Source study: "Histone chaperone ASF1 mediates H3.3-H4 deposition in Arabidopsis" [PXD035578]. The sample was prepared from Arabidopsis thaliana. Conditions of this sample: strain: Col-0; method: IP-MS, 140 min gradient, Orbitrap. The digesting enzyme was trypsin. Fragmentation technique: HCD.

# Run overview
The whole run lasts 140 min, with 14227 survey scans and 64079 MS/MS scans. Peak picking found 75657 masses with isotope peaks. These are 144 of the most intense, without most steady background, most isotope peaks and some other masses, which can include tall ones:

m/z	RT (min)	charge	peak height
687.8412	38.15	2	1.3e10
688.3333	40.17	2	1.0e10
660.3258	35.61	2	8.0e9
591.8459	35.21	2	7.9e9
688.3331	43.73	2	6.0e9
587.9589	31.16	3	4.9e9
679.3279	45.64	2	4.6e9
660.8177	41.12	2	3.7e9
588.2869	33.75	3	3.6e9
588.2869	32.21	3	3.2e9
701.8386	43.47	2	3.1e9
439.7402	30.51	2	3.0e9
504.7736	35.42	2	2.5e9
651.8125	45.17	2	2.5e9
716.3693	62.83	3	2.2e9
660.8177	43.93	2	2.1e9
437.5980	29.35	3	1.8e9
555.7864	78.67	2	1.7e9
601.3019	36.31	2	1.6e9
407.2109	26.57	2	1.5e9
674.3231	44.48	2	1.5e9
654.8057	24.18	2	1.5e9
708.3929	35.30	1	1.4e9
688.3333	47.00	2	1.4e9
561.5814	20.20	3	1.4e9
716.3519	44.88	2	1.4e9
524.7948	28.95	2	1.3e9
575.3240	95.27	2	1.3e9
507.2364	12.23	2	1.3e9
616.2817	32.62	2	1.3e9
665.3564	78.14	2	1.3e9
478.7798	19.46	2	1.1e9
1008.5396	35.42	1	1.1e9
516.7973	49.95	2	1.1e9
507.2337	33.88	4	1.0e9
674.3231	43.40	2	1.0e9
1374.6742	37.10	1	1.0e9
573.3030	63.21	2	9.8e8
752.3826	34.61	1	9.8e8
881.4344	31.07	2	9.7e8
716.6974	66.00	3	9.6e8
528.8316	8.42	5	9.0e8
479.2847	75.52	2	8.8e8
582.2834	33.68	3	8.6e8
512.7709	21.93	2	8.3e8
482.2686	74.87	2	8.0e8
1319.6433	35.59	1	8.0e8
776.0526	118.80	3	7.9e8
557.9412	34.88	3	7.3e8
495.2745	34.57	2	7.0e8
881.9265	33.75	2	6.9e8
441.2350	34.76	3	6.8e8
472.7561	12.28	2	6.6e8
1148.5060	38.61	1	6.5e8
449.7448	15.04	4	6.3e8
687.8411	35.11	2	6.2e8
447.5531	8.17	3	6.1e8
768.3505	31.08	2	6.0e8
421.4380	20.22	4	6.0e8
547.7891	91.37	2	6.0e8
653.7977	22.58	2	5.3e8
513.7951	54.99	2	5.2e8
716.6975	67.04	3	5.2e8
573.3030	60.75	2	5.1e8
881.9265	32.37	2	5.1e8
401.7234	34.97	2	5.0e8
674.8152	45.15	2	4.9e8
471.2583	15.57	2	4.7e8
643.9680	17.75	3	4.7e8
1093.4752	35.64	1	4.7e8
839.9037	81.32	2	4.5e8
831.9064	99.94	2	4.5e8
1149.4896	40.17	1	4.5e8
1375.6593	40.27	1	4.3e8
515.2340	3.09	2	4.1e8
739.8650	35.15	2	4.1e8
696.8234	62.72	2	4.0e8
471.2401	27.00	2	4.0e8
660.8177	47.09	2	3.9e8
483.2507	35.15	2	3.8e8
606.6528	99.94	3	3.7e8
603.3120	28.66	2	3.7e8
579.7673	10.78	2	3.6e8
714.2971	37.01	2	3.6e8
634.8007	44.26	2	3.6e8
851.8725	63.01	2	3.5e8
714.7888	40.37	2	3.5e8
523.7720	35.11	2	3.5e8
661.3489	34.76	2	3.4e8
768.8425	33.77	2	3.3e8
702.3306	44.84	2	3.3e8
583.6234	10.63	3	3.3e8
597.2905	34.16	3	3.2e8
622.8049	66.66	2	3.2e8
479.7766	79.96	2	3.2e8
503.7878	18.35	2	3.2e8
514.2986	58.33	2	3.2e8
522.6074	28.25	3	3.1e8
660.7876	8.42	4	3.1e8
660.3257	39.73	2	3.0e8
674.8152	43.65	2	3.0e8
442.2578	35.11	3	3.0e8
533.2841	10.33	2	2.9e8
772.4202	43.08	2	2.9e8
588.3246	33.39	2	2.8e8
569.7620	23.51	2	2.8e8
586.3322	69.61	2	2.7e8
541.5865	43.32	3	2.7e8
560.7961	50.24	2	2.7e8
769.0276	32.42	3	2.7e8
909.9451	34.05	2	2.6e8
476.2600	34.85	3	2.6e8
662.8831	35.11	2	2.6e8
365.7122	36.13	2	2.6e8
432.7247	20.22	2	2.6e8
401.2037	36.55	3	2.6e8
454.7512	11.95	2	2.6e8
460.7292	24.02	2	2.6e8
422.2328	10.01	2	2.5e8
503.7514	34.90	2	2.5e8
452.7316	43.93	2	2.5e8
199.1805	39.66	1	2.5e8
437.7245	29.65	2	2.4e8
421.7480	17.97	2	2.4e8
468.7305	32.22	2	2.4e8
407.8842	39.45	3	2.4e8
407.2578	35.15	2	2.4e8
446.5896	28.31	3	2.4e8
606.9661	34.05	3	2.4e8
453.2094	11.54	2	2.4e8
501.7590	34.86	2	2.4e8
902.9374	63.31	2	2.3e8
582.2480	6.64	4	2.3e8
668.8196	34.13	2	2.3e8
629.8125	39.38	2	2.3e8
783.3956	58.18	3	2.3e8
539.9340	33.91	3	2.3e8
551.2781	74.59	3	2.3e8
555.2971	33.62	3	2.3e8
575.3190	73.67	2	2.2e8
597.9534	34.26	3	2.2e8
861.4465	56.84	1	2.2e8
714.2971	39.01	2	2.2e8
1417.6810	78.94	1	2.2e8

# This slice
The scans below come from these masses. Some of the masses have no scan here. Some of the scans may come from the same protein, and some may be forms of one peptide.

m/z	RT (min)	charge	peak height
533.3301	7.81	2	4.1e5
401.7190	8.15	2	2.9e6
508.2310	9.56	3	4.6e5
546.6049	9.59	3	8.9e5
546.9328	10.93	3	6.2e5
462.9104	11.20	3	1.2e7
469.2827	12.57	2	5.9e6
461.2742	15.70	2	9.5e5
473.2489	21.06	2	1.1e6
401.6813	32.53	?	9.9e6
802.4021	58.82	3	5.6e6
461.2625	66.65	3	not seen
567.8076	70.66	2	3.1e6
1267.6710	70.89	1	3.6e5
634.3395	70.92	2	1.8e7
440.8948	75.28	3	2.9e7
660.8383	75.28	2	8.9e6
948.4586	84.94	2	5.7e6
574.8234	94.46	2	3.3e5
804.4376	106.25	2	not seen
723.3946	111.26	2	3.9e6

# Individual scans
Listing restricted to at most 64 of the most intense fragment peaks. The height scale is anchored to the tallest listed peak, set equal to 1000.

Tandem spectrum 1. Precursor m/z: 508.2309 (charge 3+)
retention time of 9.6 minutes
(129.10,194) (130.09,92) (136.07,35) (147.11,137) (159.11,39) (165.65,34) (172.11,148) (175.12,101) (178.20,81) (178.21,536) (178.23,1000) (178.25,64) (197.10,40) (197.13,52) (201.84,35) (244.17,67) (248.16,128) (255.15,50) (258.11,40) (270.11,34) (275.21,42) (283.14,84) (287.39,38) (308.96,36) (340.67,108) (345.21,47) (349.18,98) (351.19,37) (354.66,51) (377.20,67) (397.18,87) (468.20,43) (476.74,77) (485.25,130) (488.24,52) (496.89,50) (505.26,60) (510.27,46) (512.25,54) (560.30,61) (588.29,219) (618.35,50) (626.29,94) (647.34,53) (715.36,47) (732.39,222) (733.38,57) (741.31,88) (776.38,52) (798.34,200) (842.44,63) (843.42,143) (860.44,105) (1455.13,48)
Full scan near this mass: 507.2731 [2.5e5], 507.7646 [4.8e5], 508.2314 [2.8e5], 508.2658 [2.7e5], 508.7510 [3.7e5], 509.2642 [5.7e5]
Possible sequences:
1. GRYPNHGDNYSSR	very high
Source protein: CCHC-type domain-containing protein (C24_LOCUS16492, A0A5S9XNB9)
Interpreted peaks:
mz,ion
136.07,immonium Y
175.12,y1
197.10,b2-NH3
349.18,y3
354.66,b6-NH3 2+
468.20,y8 2+
512.25,y4
560.30,a5
588.29,b5
626.29,y5
741.31,y6
798.34,y7

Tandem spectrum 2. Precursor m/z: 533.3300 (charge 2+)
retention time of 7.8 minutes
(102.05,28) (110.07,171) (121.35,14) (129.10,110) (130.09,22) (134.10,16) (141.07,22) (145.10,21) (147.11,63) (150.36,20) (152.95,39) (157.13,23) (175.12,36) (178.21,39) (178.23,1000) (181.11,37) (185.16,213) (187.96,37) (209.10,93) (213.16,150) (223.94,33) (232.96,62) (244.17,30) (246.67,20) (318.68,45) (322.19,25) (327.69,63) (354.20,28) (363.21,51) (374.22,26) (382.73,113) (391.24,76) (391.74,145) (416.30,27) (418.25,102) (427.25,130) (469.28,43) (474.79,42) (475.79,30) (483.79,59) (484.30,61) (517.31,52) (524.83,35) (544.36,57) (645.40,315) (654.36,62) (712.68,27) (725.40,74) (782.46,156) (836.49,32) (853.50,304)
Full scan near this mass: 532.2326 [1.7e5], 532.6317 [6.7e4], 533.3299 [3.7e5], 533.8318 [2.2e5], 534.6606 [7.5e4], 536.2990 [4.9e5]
Possible sequences:
1. VLAHTQIRK	very high
Source protein: Large ribosomal subunit protein uL3z (ARP1, P17094) (or a close relative)
Interpreted peaks:
mz,ion
110.07,immonium H
129.10,y1-H2O
130.09,y1-NH3
147.11,y1
181.11,internal-AH-CO
185.16,a2
209.10,internal-AH
213.16,b2
322.19,internal-LAH
382.73,y6-H2O 2+
391.74,y6 2+
416.30,y3
418.25,y7-H2O 2+
427.25,y7 2+
474.79,y8-H2O 2+
483.79,y8 2+
484.30,y8 2+ M+1
544.36,y4
645.40,y5
782.46,y6
853.50,y7

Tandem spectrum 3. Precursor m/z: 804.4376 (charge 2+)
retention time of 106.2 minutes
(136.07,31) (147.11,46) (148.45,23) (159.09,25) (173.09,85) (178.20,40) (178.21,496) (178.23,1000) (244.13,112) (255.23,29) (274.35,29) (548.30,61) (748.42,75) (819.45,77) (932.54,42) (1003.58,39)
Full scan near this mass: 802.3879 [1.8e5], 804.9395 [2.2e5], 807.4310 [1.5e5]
Possible sequences:
1. TAALTM[Oxidation]ALASIGSSVAK	very high
Source protein: Elongation factor Tu, chloroplastic (TUFA, P17745)
Interpreted peaks:
mz,ion
147.11,y1
173.09,b2
244.13,b3
548.30,y6
748.42,y8
819.45,y9
932.54,y10
1003.58,y11

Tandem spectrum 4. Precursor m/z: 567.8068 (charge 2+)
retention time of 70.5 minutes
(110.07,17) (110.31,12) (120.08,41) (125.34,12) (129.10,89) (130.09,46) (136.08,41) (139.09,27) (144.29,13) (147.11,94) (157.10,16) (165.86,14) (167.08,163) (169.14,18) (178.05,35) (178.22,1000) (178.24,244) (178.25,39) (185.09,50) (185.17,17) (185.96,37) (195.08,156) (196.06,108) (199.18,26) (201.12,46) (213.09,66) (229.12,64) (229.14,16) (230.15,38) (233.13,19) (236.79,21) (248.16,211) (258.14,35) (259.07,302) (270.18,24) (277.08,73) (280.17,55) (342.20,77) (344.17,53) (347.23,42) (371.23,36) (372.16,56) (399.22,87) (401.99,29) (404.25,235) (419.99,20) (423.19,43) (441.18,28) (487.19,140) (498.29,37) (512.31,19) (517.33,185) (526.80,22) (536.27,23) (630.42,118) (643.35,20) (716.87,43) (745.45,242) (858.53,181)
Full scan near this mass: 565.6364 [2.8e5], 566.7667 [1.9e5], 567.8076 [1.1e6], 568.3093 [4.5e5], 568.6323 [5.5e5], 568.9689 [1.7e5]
Possible sequences:
1. EM[Oxidation]IDIIGVTK	very high
Source protein: Large ribosomal subunit protein uL3z (ARP1, P17094) (or a close relative)
Interpreted peaks:
mz,ion
129.10,y1-H2O
130.09,y1-NH3
147.11,y1
213.09,b2-CH4SO
230.15,y2-H2O
248.16,y2
258.14,internal-GVT
259.07,b2-H2O
270.18,internal-IGV
277.08,b2
342.20,internal-IDI
347.23,y3
371.23,internal-IGVT
372.16,b3-H2O
399.22,internal-DIIG
404.25,y4
487.19,b4-H2O
517.33,y5
630.42,y6
745.45,y7
858.53,y8

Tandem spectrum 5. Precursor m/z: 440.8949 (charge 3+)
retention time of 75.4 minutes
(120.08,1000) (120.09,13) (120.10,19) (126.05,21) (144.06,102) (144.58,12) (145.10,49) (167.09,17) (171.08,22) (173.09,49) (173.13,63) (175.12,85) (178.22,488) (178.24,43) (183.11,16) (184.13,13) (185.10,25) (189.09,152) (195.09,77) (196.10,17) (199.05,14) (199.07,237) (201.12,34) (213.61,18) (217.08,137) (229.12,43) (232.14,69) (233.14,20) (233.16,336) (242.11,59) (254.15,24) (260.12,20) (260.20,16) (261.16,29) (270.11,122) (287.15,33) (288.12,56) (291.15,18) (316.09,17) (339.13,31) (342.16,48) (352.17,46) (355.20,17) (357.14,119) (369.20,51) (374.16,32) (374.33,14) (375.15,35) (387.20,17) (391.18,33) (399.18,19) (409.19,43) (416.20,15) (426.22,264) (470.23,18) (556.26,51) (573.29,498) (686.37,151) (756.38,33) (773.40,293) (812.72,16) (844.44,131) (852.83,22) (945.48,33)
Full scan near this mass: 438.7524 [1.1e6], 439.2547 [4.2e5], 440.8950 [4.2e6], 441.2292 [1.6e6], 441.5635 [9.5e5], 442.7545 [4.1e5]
Possible sequences:
1. FIDTASIFGHGR	very high
Source protein: Large ribosomal subunit protein uL3z (ARP1, P17094)
Interpreted peaks:
mz,ion
120.08,immonium F
145.10,internal-TA-CO
167.09,internal-GH-CO
173.09,internal-TA
173.13,internal-SI-CO
175.12,y1
185.10,y3 2+
189.09,internal-DT-CO
195.09,internal-GH
199.07,internal-DT-H2O
201.12,internal-SI
213.61,y4 2+
217.08,internal-DT
229.12,internal-ID
232.14,y2
233.16,a2
242.11,internal-TAS-H2O
260.12,internal-TAS
261.16,b2
270.11,internal-DTA-H2O
287.15,y5 2+
288.12,internal-DTA
342.16,internal-FGH
352.17,y3-NH3
369.20,y3
375.15,internal-DTAS
387.20,y7 2+
399.18,internal-FGHG
409.19,y4-NH3
426.22,y4
556.26,y5-NH3
573.29,y5
686.37,y6
756.38,y7-NH3
773.40,y7
844.44,y8
945.48,y9

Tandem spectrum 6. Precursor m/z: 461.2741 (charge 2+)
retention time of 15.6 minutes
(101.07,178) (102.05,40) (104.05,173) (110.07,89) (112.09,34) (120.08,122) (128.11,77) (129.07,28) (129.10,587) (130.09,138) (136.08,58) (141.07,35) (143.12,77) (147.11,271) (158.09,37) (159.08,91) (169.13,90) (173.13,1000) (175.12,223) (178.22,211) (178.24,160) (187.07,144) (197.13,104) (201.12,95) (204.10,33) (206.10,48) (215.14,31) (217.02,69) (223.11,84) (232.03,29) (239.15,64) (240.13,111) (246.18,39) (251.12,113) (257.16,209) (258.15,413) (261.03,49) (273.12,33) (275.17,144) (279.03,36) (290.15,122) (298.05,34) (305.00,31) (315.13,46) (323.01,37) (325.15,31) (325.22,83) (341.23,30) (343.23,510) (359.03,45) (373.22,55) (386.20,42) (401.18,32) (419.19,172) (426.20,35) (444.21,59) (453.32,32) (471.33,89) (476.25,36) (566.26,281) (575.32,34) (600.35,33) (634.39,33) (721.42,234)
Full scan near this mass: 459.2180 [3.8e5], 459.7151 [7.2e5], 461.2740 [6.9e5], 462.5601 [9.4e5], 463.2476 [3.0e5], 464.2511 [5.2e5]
Possible sequences:
1. SISYKPVK	very high
Source protein: Small ribosomal subunit protein uS19u (RPS15A, Q08112) (or a close relative)
Interpreted peaks:
mz,ion
129.10,y1-H2O
130.09,y1-NH3
136.08,immonium Y
147.11,y1
173.13,a2
201.12,b2
246.18,y2
325.22,y3-H2O
343.23,y3
453.32,y4-H2O
471.33,y4
476.25,internal-SYKP
634.39,y5
721.42,y6

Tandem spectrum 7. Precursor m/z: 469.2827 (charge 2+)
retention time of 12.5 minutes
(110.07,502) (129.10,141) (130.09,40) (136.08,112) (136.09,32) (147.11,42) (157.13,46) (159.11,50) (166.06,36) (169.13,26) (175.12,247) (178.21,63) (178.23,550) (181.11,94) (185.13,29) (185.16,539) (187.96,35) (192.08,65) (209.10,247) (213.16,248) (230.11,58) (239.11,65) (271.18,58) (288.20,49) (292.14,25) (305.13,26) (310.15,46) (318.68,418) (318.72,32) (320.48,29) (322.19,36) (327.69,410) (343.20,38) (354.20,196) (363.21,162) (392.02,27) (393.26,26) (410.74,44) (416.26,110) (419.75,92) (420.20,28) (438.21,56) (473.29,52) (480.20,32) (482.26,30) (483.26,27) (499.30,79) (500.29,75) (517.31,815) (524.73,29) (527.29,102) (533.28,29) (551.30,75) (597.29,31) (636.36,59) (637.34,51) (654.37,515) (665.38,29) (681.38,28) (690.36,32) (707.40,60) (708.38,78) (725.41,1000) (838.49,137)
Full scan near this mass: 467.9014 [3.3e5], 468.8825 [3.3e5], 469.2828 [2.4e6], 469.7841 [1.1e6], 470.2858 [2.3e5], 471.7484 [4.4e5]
Against scan 2, the neutral mass is about 128.09 Da lighter. Shared peaks include that scan's b2. Shifted by that mass, divided by the ion's charge: scan 2's y3 to 288.20 (y2 here), y4 to 416.26 (y3 here), y5 to 517.31 (y4 here), y6 to 654.37 (y5 here), y6 2+ to 327.69 (y5 2+ here).
Possible sequences:
1. VLAHTQIR	very high
Source protein: Large ribosomal subunit protein uL3z (ARP1, P17094) (or a close relative)
Interpreted peaks:
mz,ion
110.07,immonium H
157.13,internal-LA-CO
175.12,y1
181.11,internal-AH-CO
185.13,internal-LA
185.16,a2
209.10,internal-AH
213.16,b2
230.11,internal-TQ
239.11,internal-HT
271.18,y2-NH3
288.20,y2
292.14,internal-AHT-H2O
310.15,internal-AHT
318.68,y5-H2O 2+
322.19,internal-LAH
327.69,y5 2+
343.20,internal-TQI
354.20,y6-H2O 2+
363.21,y6 2+
410.74,y7-H2O 2+
416.26,y3
419.75,y7 2+
438.21,internal-AHTQ
499.30,y4-H2O
500.29,y4-NH3
517.31,y4
636.36,y5-H2O
637.34,y5-NH3
654.37,y5
707.40,y6-H2O
708.38,y6-NH3
725.41,y6
838.49,y7

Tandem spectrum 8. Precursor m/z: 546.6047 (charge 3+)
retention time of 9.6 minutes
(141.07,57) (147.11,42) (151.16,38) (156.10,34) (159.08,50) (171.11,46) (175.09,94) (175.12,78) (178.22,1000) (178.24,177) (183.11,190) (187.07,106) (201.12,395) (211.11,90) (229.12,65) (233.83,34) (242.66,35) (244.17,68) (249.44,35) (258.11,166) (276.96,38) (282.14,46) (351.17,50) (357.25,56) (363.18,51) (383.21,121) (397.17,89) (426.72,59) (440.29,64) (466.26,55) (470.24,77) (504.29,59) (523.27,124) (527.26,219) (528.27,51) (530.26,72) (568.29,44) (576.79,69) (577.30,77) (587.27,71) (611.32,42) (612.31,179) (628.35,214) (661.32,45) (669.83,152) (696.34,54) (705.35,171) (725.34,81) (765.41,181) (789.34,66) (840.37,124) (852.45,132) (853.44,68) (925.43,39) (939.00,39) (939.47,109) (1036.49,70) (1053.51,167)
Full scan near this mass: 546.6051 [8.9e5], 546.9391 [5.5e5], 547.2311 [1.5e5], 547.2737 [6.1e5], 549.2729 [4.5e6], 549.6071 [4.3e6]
Possible sequences:
1. EVADAVNSSHGNGRPK	very high
Source protein: Trihelix transcription factor ENAP1 (ENAP1, Q8VZI9)
Interpreted peaks:
mz,ion
147.11,y1
159.08,internal-AD-CO
171.11,internal-VA
187.07,internal-AD
201.12,a2
211.11,b2-H2O
229.12,b2
244.17,y2
258.11,internal-ADA
282.14,b3-H2O
383.21,y7 2+
397.17,b4-H2O
426.72,y8 2+
470.24,y9 2+
527.26,y10 2+
568.29,y11-NH3 2+
576.79,y11 2+
577.30,y11 2+ M+1
611.32,y6-NH3
612.31,y12 2+
628.35,y6
669.83,y13 2+
696.34,y14-H2O 2+
705.35,y14 2+
765.41,y7
852.45,y8
939.47,y9
1036.49,y10-NH3
1053.51,y10

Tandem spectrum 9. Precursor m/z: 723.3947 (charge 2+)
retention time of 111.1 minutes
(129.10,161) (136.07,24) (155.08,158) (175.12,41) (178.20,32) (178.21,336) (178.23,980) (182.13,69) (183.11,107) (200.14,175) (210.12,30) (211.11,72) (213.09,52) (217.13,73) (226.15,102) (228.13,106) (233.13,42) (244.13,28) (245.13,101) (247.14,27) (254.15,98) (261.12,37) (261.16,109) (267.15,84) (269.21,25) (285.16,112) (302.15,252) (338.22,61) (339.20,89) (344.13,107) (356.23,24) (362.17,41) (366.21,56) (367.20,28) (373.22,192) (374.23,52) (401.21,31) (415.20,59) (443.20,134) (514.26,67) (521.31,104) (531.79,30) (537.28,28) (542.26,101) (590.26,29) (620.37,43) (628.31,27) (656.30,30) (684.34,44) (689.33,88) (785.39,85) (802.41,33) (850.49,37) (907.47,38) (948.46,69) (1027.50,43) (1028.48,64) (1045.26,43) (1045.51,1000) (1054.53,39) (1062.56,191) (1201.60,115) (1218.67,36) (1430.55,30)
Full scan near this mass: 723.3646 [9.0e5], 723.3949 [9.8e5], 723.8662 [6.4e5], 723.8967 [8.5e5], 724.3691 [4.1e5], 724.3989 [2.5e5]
Possible sequences:
1. QVGVPDMVVFLNK	very high
Source protein: Elongation factor Tu, chloroplastic (TUFA, P17745)
Interpreted peaks:
mz,ion
129.10,y1-H2O
200.14,a2
210.12,b2-H2O
211.11,b2-NH3
228.13,b2
244.13,y2-NH3
254.15,internal-GVP
261.16,y2
267.15,b3-H2O
285.16,b3
344.13,internal-PDM
356.23,y3-H2O
366.21,b4-H2O
367.20,b4-NH3
374.23,y3
443.20,internal-VPDM
521.31,y4
531.79,y9 2+
542.26,internal-PDMVV
620.37,y5
689.33,internal-PDMVVF
850.49,y7
907.47,b9-H2O
1054.53,b10-H2O
1062.56,y9
1218.67,y11

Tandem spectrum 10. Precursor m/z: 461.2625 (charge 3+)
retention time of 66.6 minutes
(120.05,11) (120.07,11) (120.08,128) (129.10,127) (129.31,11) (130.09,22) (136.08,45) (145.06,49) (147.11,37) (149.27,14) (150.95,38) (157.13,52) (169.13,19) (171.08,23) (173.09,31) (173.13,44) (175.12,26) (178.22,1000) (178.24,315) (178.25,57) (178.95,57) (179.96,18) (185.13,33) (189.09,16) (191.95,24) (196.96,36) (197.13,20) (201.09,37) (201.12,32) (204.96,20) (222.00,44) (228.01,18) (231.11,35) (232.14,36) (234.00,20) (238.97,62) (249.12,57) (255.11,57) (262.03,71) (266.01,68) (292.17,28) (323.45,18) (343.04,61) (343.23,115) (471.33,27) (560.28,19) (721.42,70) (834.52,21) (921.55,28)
Relative to scan 6, this peptide measures about 460.23 Da heavier. The peaks in common include that scan's y1, y3, y4 and y6.
Possible sequences:
1. LAEFSISYKPVK	high
Source protein: Small ribosomal subunit protein uS19u (RPS15A, Q08112) (or a close relative)
Interpreted peaks:
mz,ion
120.08,immonium F
129.10,y1-H2O
130.09,y1-NH3
136.08,immonium Y
147.11,y1
157.13,a2
185.13,b2
343.23,y3
471.33,y4
560.28,b10-NH3 2+
721.42,y6
921.55,y8

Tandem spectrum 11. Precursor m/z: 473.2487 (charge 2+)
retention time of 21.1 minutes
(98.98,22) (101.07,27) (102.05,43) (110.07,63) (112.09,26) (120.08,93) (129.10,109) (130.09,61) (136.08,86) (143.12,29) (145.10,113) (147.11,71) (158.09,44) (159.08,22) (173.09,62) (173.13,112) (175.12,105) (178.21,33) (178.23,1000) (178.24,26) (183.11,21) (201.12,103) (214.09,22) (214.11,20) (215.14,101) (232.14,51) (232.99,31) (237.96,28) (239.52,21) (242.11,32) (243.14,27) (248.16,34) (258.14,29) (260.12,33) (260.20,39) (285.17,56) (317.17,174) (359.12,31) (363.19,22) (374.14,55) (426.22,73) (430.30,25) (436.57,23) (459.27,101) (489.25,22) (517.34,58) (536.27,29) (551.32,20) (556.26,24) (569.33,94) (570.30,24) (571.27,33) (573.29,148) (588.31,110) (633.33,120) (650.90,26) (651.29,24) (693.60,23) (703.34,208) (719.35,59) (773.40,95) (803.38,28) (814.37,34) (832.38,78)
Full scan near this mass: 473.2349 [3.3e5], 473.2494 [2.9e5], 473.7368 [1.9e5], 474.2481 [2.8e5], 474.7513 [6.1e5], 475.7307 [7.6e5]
Compared with scan 5, the neutral mass is about 375.18 Da lighter. Shared peaks include that scan's y1, y2, y4, y5 and y7.
Possible sequences:
1. TASIFGHGR	very high
Source protein: Large ribosomal subunit protein uL3z (ARP1, P17094)
Interpreted peaks:
mz,ion
110.07,immonium H
112.09,immonium R-NH3
120.08,immonium F
145.10,a2
158.09,y1-NH3
173.09,b2
175.12,y1
232.14,y2
242.11,b3-H2O
260.12,b3
426.22,y4
556.26,y5-NH3
573.29,y5
773.40,y7

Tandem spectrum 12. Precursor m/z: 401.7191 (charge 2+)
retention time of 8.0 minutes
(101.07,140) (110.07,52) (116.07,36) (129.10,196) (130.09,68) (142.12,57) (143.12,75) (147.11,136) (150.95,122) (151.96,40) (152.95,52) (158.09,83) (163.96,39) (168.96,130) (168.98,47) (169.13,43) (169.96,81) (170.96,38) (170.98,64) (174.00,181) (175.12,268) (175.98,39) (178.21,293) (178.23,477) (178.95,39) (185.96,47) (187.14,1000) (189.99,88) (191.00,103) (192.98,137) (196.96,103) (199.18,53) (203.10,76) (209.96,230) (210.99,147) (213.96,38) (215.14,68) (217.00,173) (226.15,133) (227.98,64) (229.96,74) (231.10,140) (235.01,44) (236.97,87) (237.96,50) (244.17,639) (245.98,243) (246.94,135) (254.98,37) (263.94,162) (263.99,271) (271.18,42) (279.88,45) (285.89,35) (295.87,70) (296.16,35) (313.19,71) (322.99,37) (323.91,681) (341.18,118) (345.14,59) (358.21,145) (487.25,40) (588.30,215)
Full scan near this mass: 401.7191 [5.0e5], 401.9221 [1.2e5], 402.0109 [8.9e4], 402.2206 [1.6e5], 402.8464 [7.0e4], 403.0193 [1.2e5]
Possible sequences:
1. TLTENPK	very high
Source protein: Elongation factor Tu, chloroplastic (TUFA, P17745)
Interpreted peaks:
mz,ion
129.10,y1-H2O
130.09,y1-NH3
147.11,y1
187.14,a2
215.14,b2
226.15,y2-H2O
244.17,y2
341.18,y3-NH3
345.14,internal-TEN
358.21,y3
487.25,y4
588.30,y5

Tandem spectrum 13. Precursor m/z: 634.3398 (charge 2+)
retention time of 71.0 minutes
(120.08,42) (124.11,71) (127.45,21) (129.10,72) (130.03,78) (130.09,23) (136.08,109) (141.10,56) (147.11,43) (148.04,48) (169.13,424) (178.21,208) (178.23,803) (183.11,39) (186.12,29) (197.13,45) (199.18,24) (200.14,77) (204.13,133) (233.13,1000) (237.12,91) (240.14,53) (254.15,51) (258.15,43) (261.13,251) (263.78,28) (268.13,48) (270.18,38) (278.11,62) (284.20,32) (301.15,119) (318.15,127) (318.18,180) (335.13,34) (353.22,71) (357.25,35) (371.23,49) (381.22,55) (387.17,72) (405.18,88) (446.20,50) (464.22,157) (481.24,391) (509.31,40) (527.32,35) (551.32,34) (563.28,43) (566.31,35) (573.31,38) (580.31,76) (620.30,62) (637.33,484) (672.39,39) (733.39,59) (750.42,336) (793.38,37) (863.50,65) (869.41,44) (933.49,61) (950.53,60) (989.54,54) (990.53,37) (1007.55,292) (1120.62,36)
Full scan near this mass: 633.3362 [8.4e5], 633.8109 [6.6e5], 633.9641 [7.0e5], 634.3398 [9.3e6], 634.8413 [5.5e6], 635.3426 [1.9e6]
Possible sequences:
1. M[Oxidation]IGSIIGVYNGK	very high
Source protein: Small ribosomal subunit protein uS19u (RPS15A, Q08112) (or a close relative)
Interpreted peaks:
mz,ion
129.10,y1-H2O
130.09,y1-NH3
136.08,immonium Y
147.11,y1
186.12,y2-H2O
197.13,b2-CH4SO
204.13,y2
233.13,a2
240.14,internal-IGS-H2O
254.15,b3-CH4SO
258.15,internal-IGS
261.13,b2
270.18,internal-IGV
278.11,internal-YN
301.15,y3-NH3
318.15,b3
318.18,y3
335.13,internal-YNG
371.23,internal-IGSI
387.17,b4-H2O
405.18,b4
464.22,y4-NH3
481.24,y4
563.28,y5-NH3
580.31,y5
620.30,y6-NH3
637.33,y6
733.39,y7-NH3
750.42,y7
863.50,y8
933.49,y9-NH3
950.53,y9
989.54,y10-H2O
990.53,y10-NH3
1007.55,y10

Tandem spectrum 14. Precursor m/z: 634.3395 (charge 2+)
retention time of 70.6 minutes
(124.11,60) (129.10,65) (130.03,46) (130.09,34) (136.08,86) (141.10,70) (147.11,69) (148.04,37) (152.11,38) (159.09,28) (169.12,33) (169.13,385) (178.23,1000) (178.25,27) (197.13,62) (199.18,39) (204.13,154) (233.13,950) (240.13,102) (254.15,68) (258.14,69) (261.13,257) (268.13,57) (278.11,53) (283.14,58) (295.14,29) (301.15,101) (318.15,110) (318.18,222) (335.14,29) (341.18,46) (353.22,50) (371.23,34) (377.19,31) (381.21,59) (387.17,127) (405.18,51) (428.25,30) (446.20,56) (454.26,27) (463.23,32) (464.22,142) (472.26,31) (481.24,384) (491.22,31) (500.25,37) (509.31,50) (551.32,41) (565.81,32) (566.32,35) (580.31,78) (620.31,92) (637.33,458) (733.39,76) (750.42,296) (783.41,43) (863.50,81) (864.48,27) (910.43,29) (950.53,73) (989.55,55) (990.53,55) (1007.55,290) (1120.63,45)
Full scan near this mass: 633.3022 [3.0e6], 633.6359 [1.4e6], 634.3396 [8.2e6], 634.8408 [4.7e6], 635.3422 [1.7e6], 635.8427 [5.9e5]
Same precursor as scan 13 and at about the same time. Shared peaks include that scan's y3, y4, y5, y6, y7, y8, y9 and y10.
Possible sequences:
1. M[Oxidation]IGSIIGVYNGK	very high
Source protein: Small ribosomal subunit protein uS19u (RPS15A, Q08112) (or a close relative)
Interpreted peaks:
mz,ion
129.10,y1-H2O
130.09,y1-NH3
136.08,immonium Y
147.11,y1
197.13,b2-CH4SO
204.13,y2
233.13,a2
240.13,internal-IGS-H2O
254.15,b3-CH4SO
258.14,internal-IGS
261.13,b2
278.11,internal-YN
301.15,y3-NH3
318.15,b3
318.18,y3
335.14,internal-YNG
341.18,b4-CH4SO
371.23,internal-IGSI
377.19,a4
387.17,b4-H2O
405.18,b4
463.23,y4-H2O
464.22,y4-NH3
481.24,y4
500.25,b5-H2O
580.31,y5
620.31,y6-NH3
637.33,y6
733.39,y7-NH3
750.42,y7
863.50,y8
950.53,y9
989.55,y10-H2O
990.53,y10-NH3
1007.55,y10
1120.63,y11

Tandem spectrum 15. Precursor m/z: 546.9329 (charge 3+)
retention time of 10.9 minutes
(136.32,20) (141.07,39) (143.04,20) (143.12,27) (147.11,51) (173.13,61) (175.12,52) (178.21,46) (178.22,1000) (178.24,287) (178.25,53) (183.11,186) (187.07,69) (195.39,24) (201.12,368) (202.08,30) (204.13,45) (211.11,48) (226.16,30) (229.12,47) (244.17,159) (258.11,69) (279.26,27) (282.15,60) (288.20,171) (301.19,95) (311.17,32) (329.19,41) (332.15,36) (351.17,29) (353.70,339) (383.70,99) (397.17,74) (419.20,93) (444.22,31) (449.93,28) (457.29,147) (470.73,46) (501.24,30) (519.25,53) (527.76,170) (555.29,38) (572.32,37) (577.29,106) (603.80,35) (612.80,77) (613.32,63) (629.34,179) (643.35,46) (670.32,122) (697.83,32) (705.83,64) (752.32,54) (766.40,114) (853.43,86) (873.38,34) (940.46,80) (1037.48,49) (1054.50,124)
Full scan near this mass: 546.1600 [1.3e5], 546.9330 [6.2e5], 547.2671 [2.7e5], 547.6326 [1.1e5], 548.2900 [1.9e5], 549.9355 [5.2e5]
Against scan 8, this peptide measures about 0.98 Da heavier. Recurring here: that scan's b2, y1 and y2. Moved by the same mass, divided by the ion's charge: that scan's y6 to 629.34, y7 to 766.40, y7 2+ to 383.70, y8 to 853.43, y9 to 940.46.
Possible sequences:
1. EVADAVNSSHGN[Deamidated]GRPK	very high
Source protein: Trihelix transcription factor ENAP1 (ENAP1, Q8VZI9)
Interpreted peaks:
mz,ion
147.11,y1
187.07,internal-AD
201.12,a2
202.08,internal-NS
211.11,b2-H2O
226.16,y2-H2O
229.12,b2
244.17,y2
258.11,internal-ADA
282.15,b3-H2O
383.70,y7 2+
397.17,b4-H2O
457.29,y4
470.73,y9 2+
527.76,y10 2+
572.32,y5
577.29,y11 2+
603.80,y12-H2O 2+
612.80,y12 2+
629.34,y6
670.32,y13 2+
705.83,y14 2+
766.40,y7
853.43,y8
940.46,y9
1037.48,y10-NH3
1054.50,y10

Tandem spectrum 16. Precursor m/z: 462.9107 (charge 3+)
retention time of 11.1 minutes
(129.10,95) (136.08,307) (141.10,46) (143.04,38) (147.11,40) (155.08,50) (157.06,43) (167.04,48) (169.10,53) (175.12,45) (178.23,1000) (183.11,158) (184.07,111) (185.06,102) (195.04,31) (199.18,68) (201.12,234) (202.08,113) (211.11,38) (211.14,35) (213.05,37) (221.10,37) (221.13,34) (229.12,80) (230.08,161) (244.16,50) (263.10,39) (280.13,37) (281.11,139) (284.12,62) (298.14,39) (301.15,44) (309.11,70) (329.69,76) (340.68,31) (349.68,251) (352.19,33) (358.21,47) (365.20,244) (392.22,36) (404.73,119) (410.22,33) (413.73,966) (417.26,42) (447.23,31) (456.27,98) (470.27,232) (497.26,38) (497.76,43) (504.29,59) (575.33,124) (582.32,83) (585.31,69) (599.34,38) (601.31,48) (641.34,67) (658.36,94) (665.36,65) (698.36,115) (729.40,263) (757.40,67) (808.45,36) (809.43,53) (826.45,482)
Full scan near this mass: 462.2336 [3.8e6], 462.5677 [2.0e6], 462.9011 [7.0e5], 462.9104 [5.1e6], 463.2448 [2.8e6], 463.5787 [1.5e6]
Possible sequences: unidentified

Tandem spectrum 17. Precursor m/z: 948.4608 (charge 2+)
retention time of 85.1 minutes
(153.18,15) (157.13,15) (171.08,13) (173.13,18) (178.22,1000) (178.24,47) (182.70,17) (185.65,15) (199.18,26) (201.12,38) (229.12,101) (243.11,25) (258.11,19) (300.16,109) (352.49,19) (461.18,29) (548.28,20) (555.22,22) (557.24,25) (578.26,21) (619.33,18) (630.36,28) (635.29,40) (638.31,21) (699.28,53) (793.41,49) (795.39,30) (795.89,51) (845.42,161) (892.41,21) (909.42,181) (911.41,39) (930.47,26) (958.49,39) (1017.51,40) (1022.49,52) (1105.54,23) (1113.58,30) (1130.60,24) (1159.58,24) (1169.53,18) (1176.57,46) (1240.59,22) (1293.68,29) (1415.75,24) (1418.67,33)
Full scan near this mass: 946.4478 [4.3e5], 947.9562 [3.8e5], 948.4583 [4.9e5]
Possible sequences: unassigned

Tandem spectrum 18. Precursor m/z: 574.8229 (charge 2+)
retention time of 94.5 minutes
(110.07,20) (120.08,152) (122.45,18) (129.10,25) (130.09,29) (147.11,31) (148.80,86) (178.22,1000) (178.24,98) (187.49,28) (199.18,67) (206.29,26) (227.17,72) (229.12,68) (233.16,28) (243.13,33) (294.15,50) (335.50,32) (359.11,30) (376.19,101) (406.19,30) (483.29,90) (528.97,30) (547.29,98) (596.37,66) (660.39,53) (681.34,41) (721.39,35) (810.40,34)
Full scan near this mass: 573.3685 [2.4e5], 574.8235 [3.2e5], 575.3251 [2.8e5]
Possible sequences:
1. LDFLIGPVM[Oxidation]K	very high
Source protein: Trihelix transcription factor ENAP1 (ENAP1, Q8VZI9)
Interpreted peaks:
mz,ion
120.08,immonium F
129.10,y1-H2O
130.09,y1-NH3
147.11,y1
229.12,b2
294.15,y2
376.19,b3
483.29,y5-CH4SO
547.29,y5
596.37,y6-CH4SO

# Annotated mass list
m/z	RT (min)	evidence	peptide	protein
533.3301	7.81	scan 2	VLAHTQIRK	ARP1 (or a close relative)
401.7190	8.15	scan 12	TLTENPK	TUFA
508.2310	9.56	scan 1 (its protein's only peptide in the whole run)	GRYPNHGDNYSSR	CCHC-type domain-containing protein (A0A5S9XNB9) (rests on one peptide)
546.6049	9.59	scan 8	EVADAVNSSHGNGRPK	ENAP1
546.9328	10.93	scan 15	EVADAVNSSHGN[Deamidated]GRPK	ENAP1
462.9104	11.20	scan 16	unknown	-
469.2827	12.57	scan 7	VLAHTQIR	ARP1 (or a close relative)
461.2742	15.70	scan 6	SISYKPVK	RPS15A (or a close relative)
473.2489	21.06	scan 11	TASIFGHGR	ARP1
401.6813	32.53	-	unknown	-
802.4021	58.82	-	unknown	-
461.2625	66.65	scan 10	LAEFSISYKPVK	RPS15A (or a close relative)
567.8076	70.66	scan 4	EM[Oxidation]IDIIGVTK	ARP1 (or a close relative)
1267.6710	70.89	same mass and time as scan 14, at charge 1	M[Oxidation]IGSIIGVYNGK	RPS15A (or a close relative)
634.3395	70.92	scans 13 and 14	M[Oxidation]IGSIIGVYNGK	RPS15A (or a close relative)
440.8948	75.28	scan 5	FIDTASIFGHGR	ARP1
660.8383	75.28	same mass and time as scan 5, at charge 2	FIDTASIFGHGR	ARP1
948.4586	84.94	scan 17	unknown	-
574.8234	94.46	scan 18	LDFLIGPVM[Oxidation]K	ENAP1
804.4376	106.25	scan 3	TAALTM[Oxidation]ALASIGSSVAK	TUFA
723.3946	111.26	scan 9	QVGVPDMVVFLNK	TUFA

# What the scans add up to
- Scans 2, 4, 5, 7 and 11: 5 peptides of Large ribosomal subunit protein uL3z (ARP1, P17094). These scans cover residues 162-170, 216-225 and 362-373 of its 389 residues. 3 of the peptides could also come from a close relative.
- Scans 3, 9 and 12: 3 peptides of Elongation factor Tu, chloroplastic (TUFA, P17745). These scans cover residues 96-112, 192-204 and 248-254 of its 476 residues.
- Scans 6, 10, 13 and 14: 3 peptides of Small ribosomal subunit protein uS19u (RPS15A, Q08112). These scans cover residues 96-107 and 123-134 of its 152 residues. Each could also come from a close relative.
- Scans 8, 15 and 18: 2 peptides of Trihelix transcription factor ENAP1 (ENAP1, Q8VZI9). These scans cover residues 53-68 and 101-110 of its 249 residues.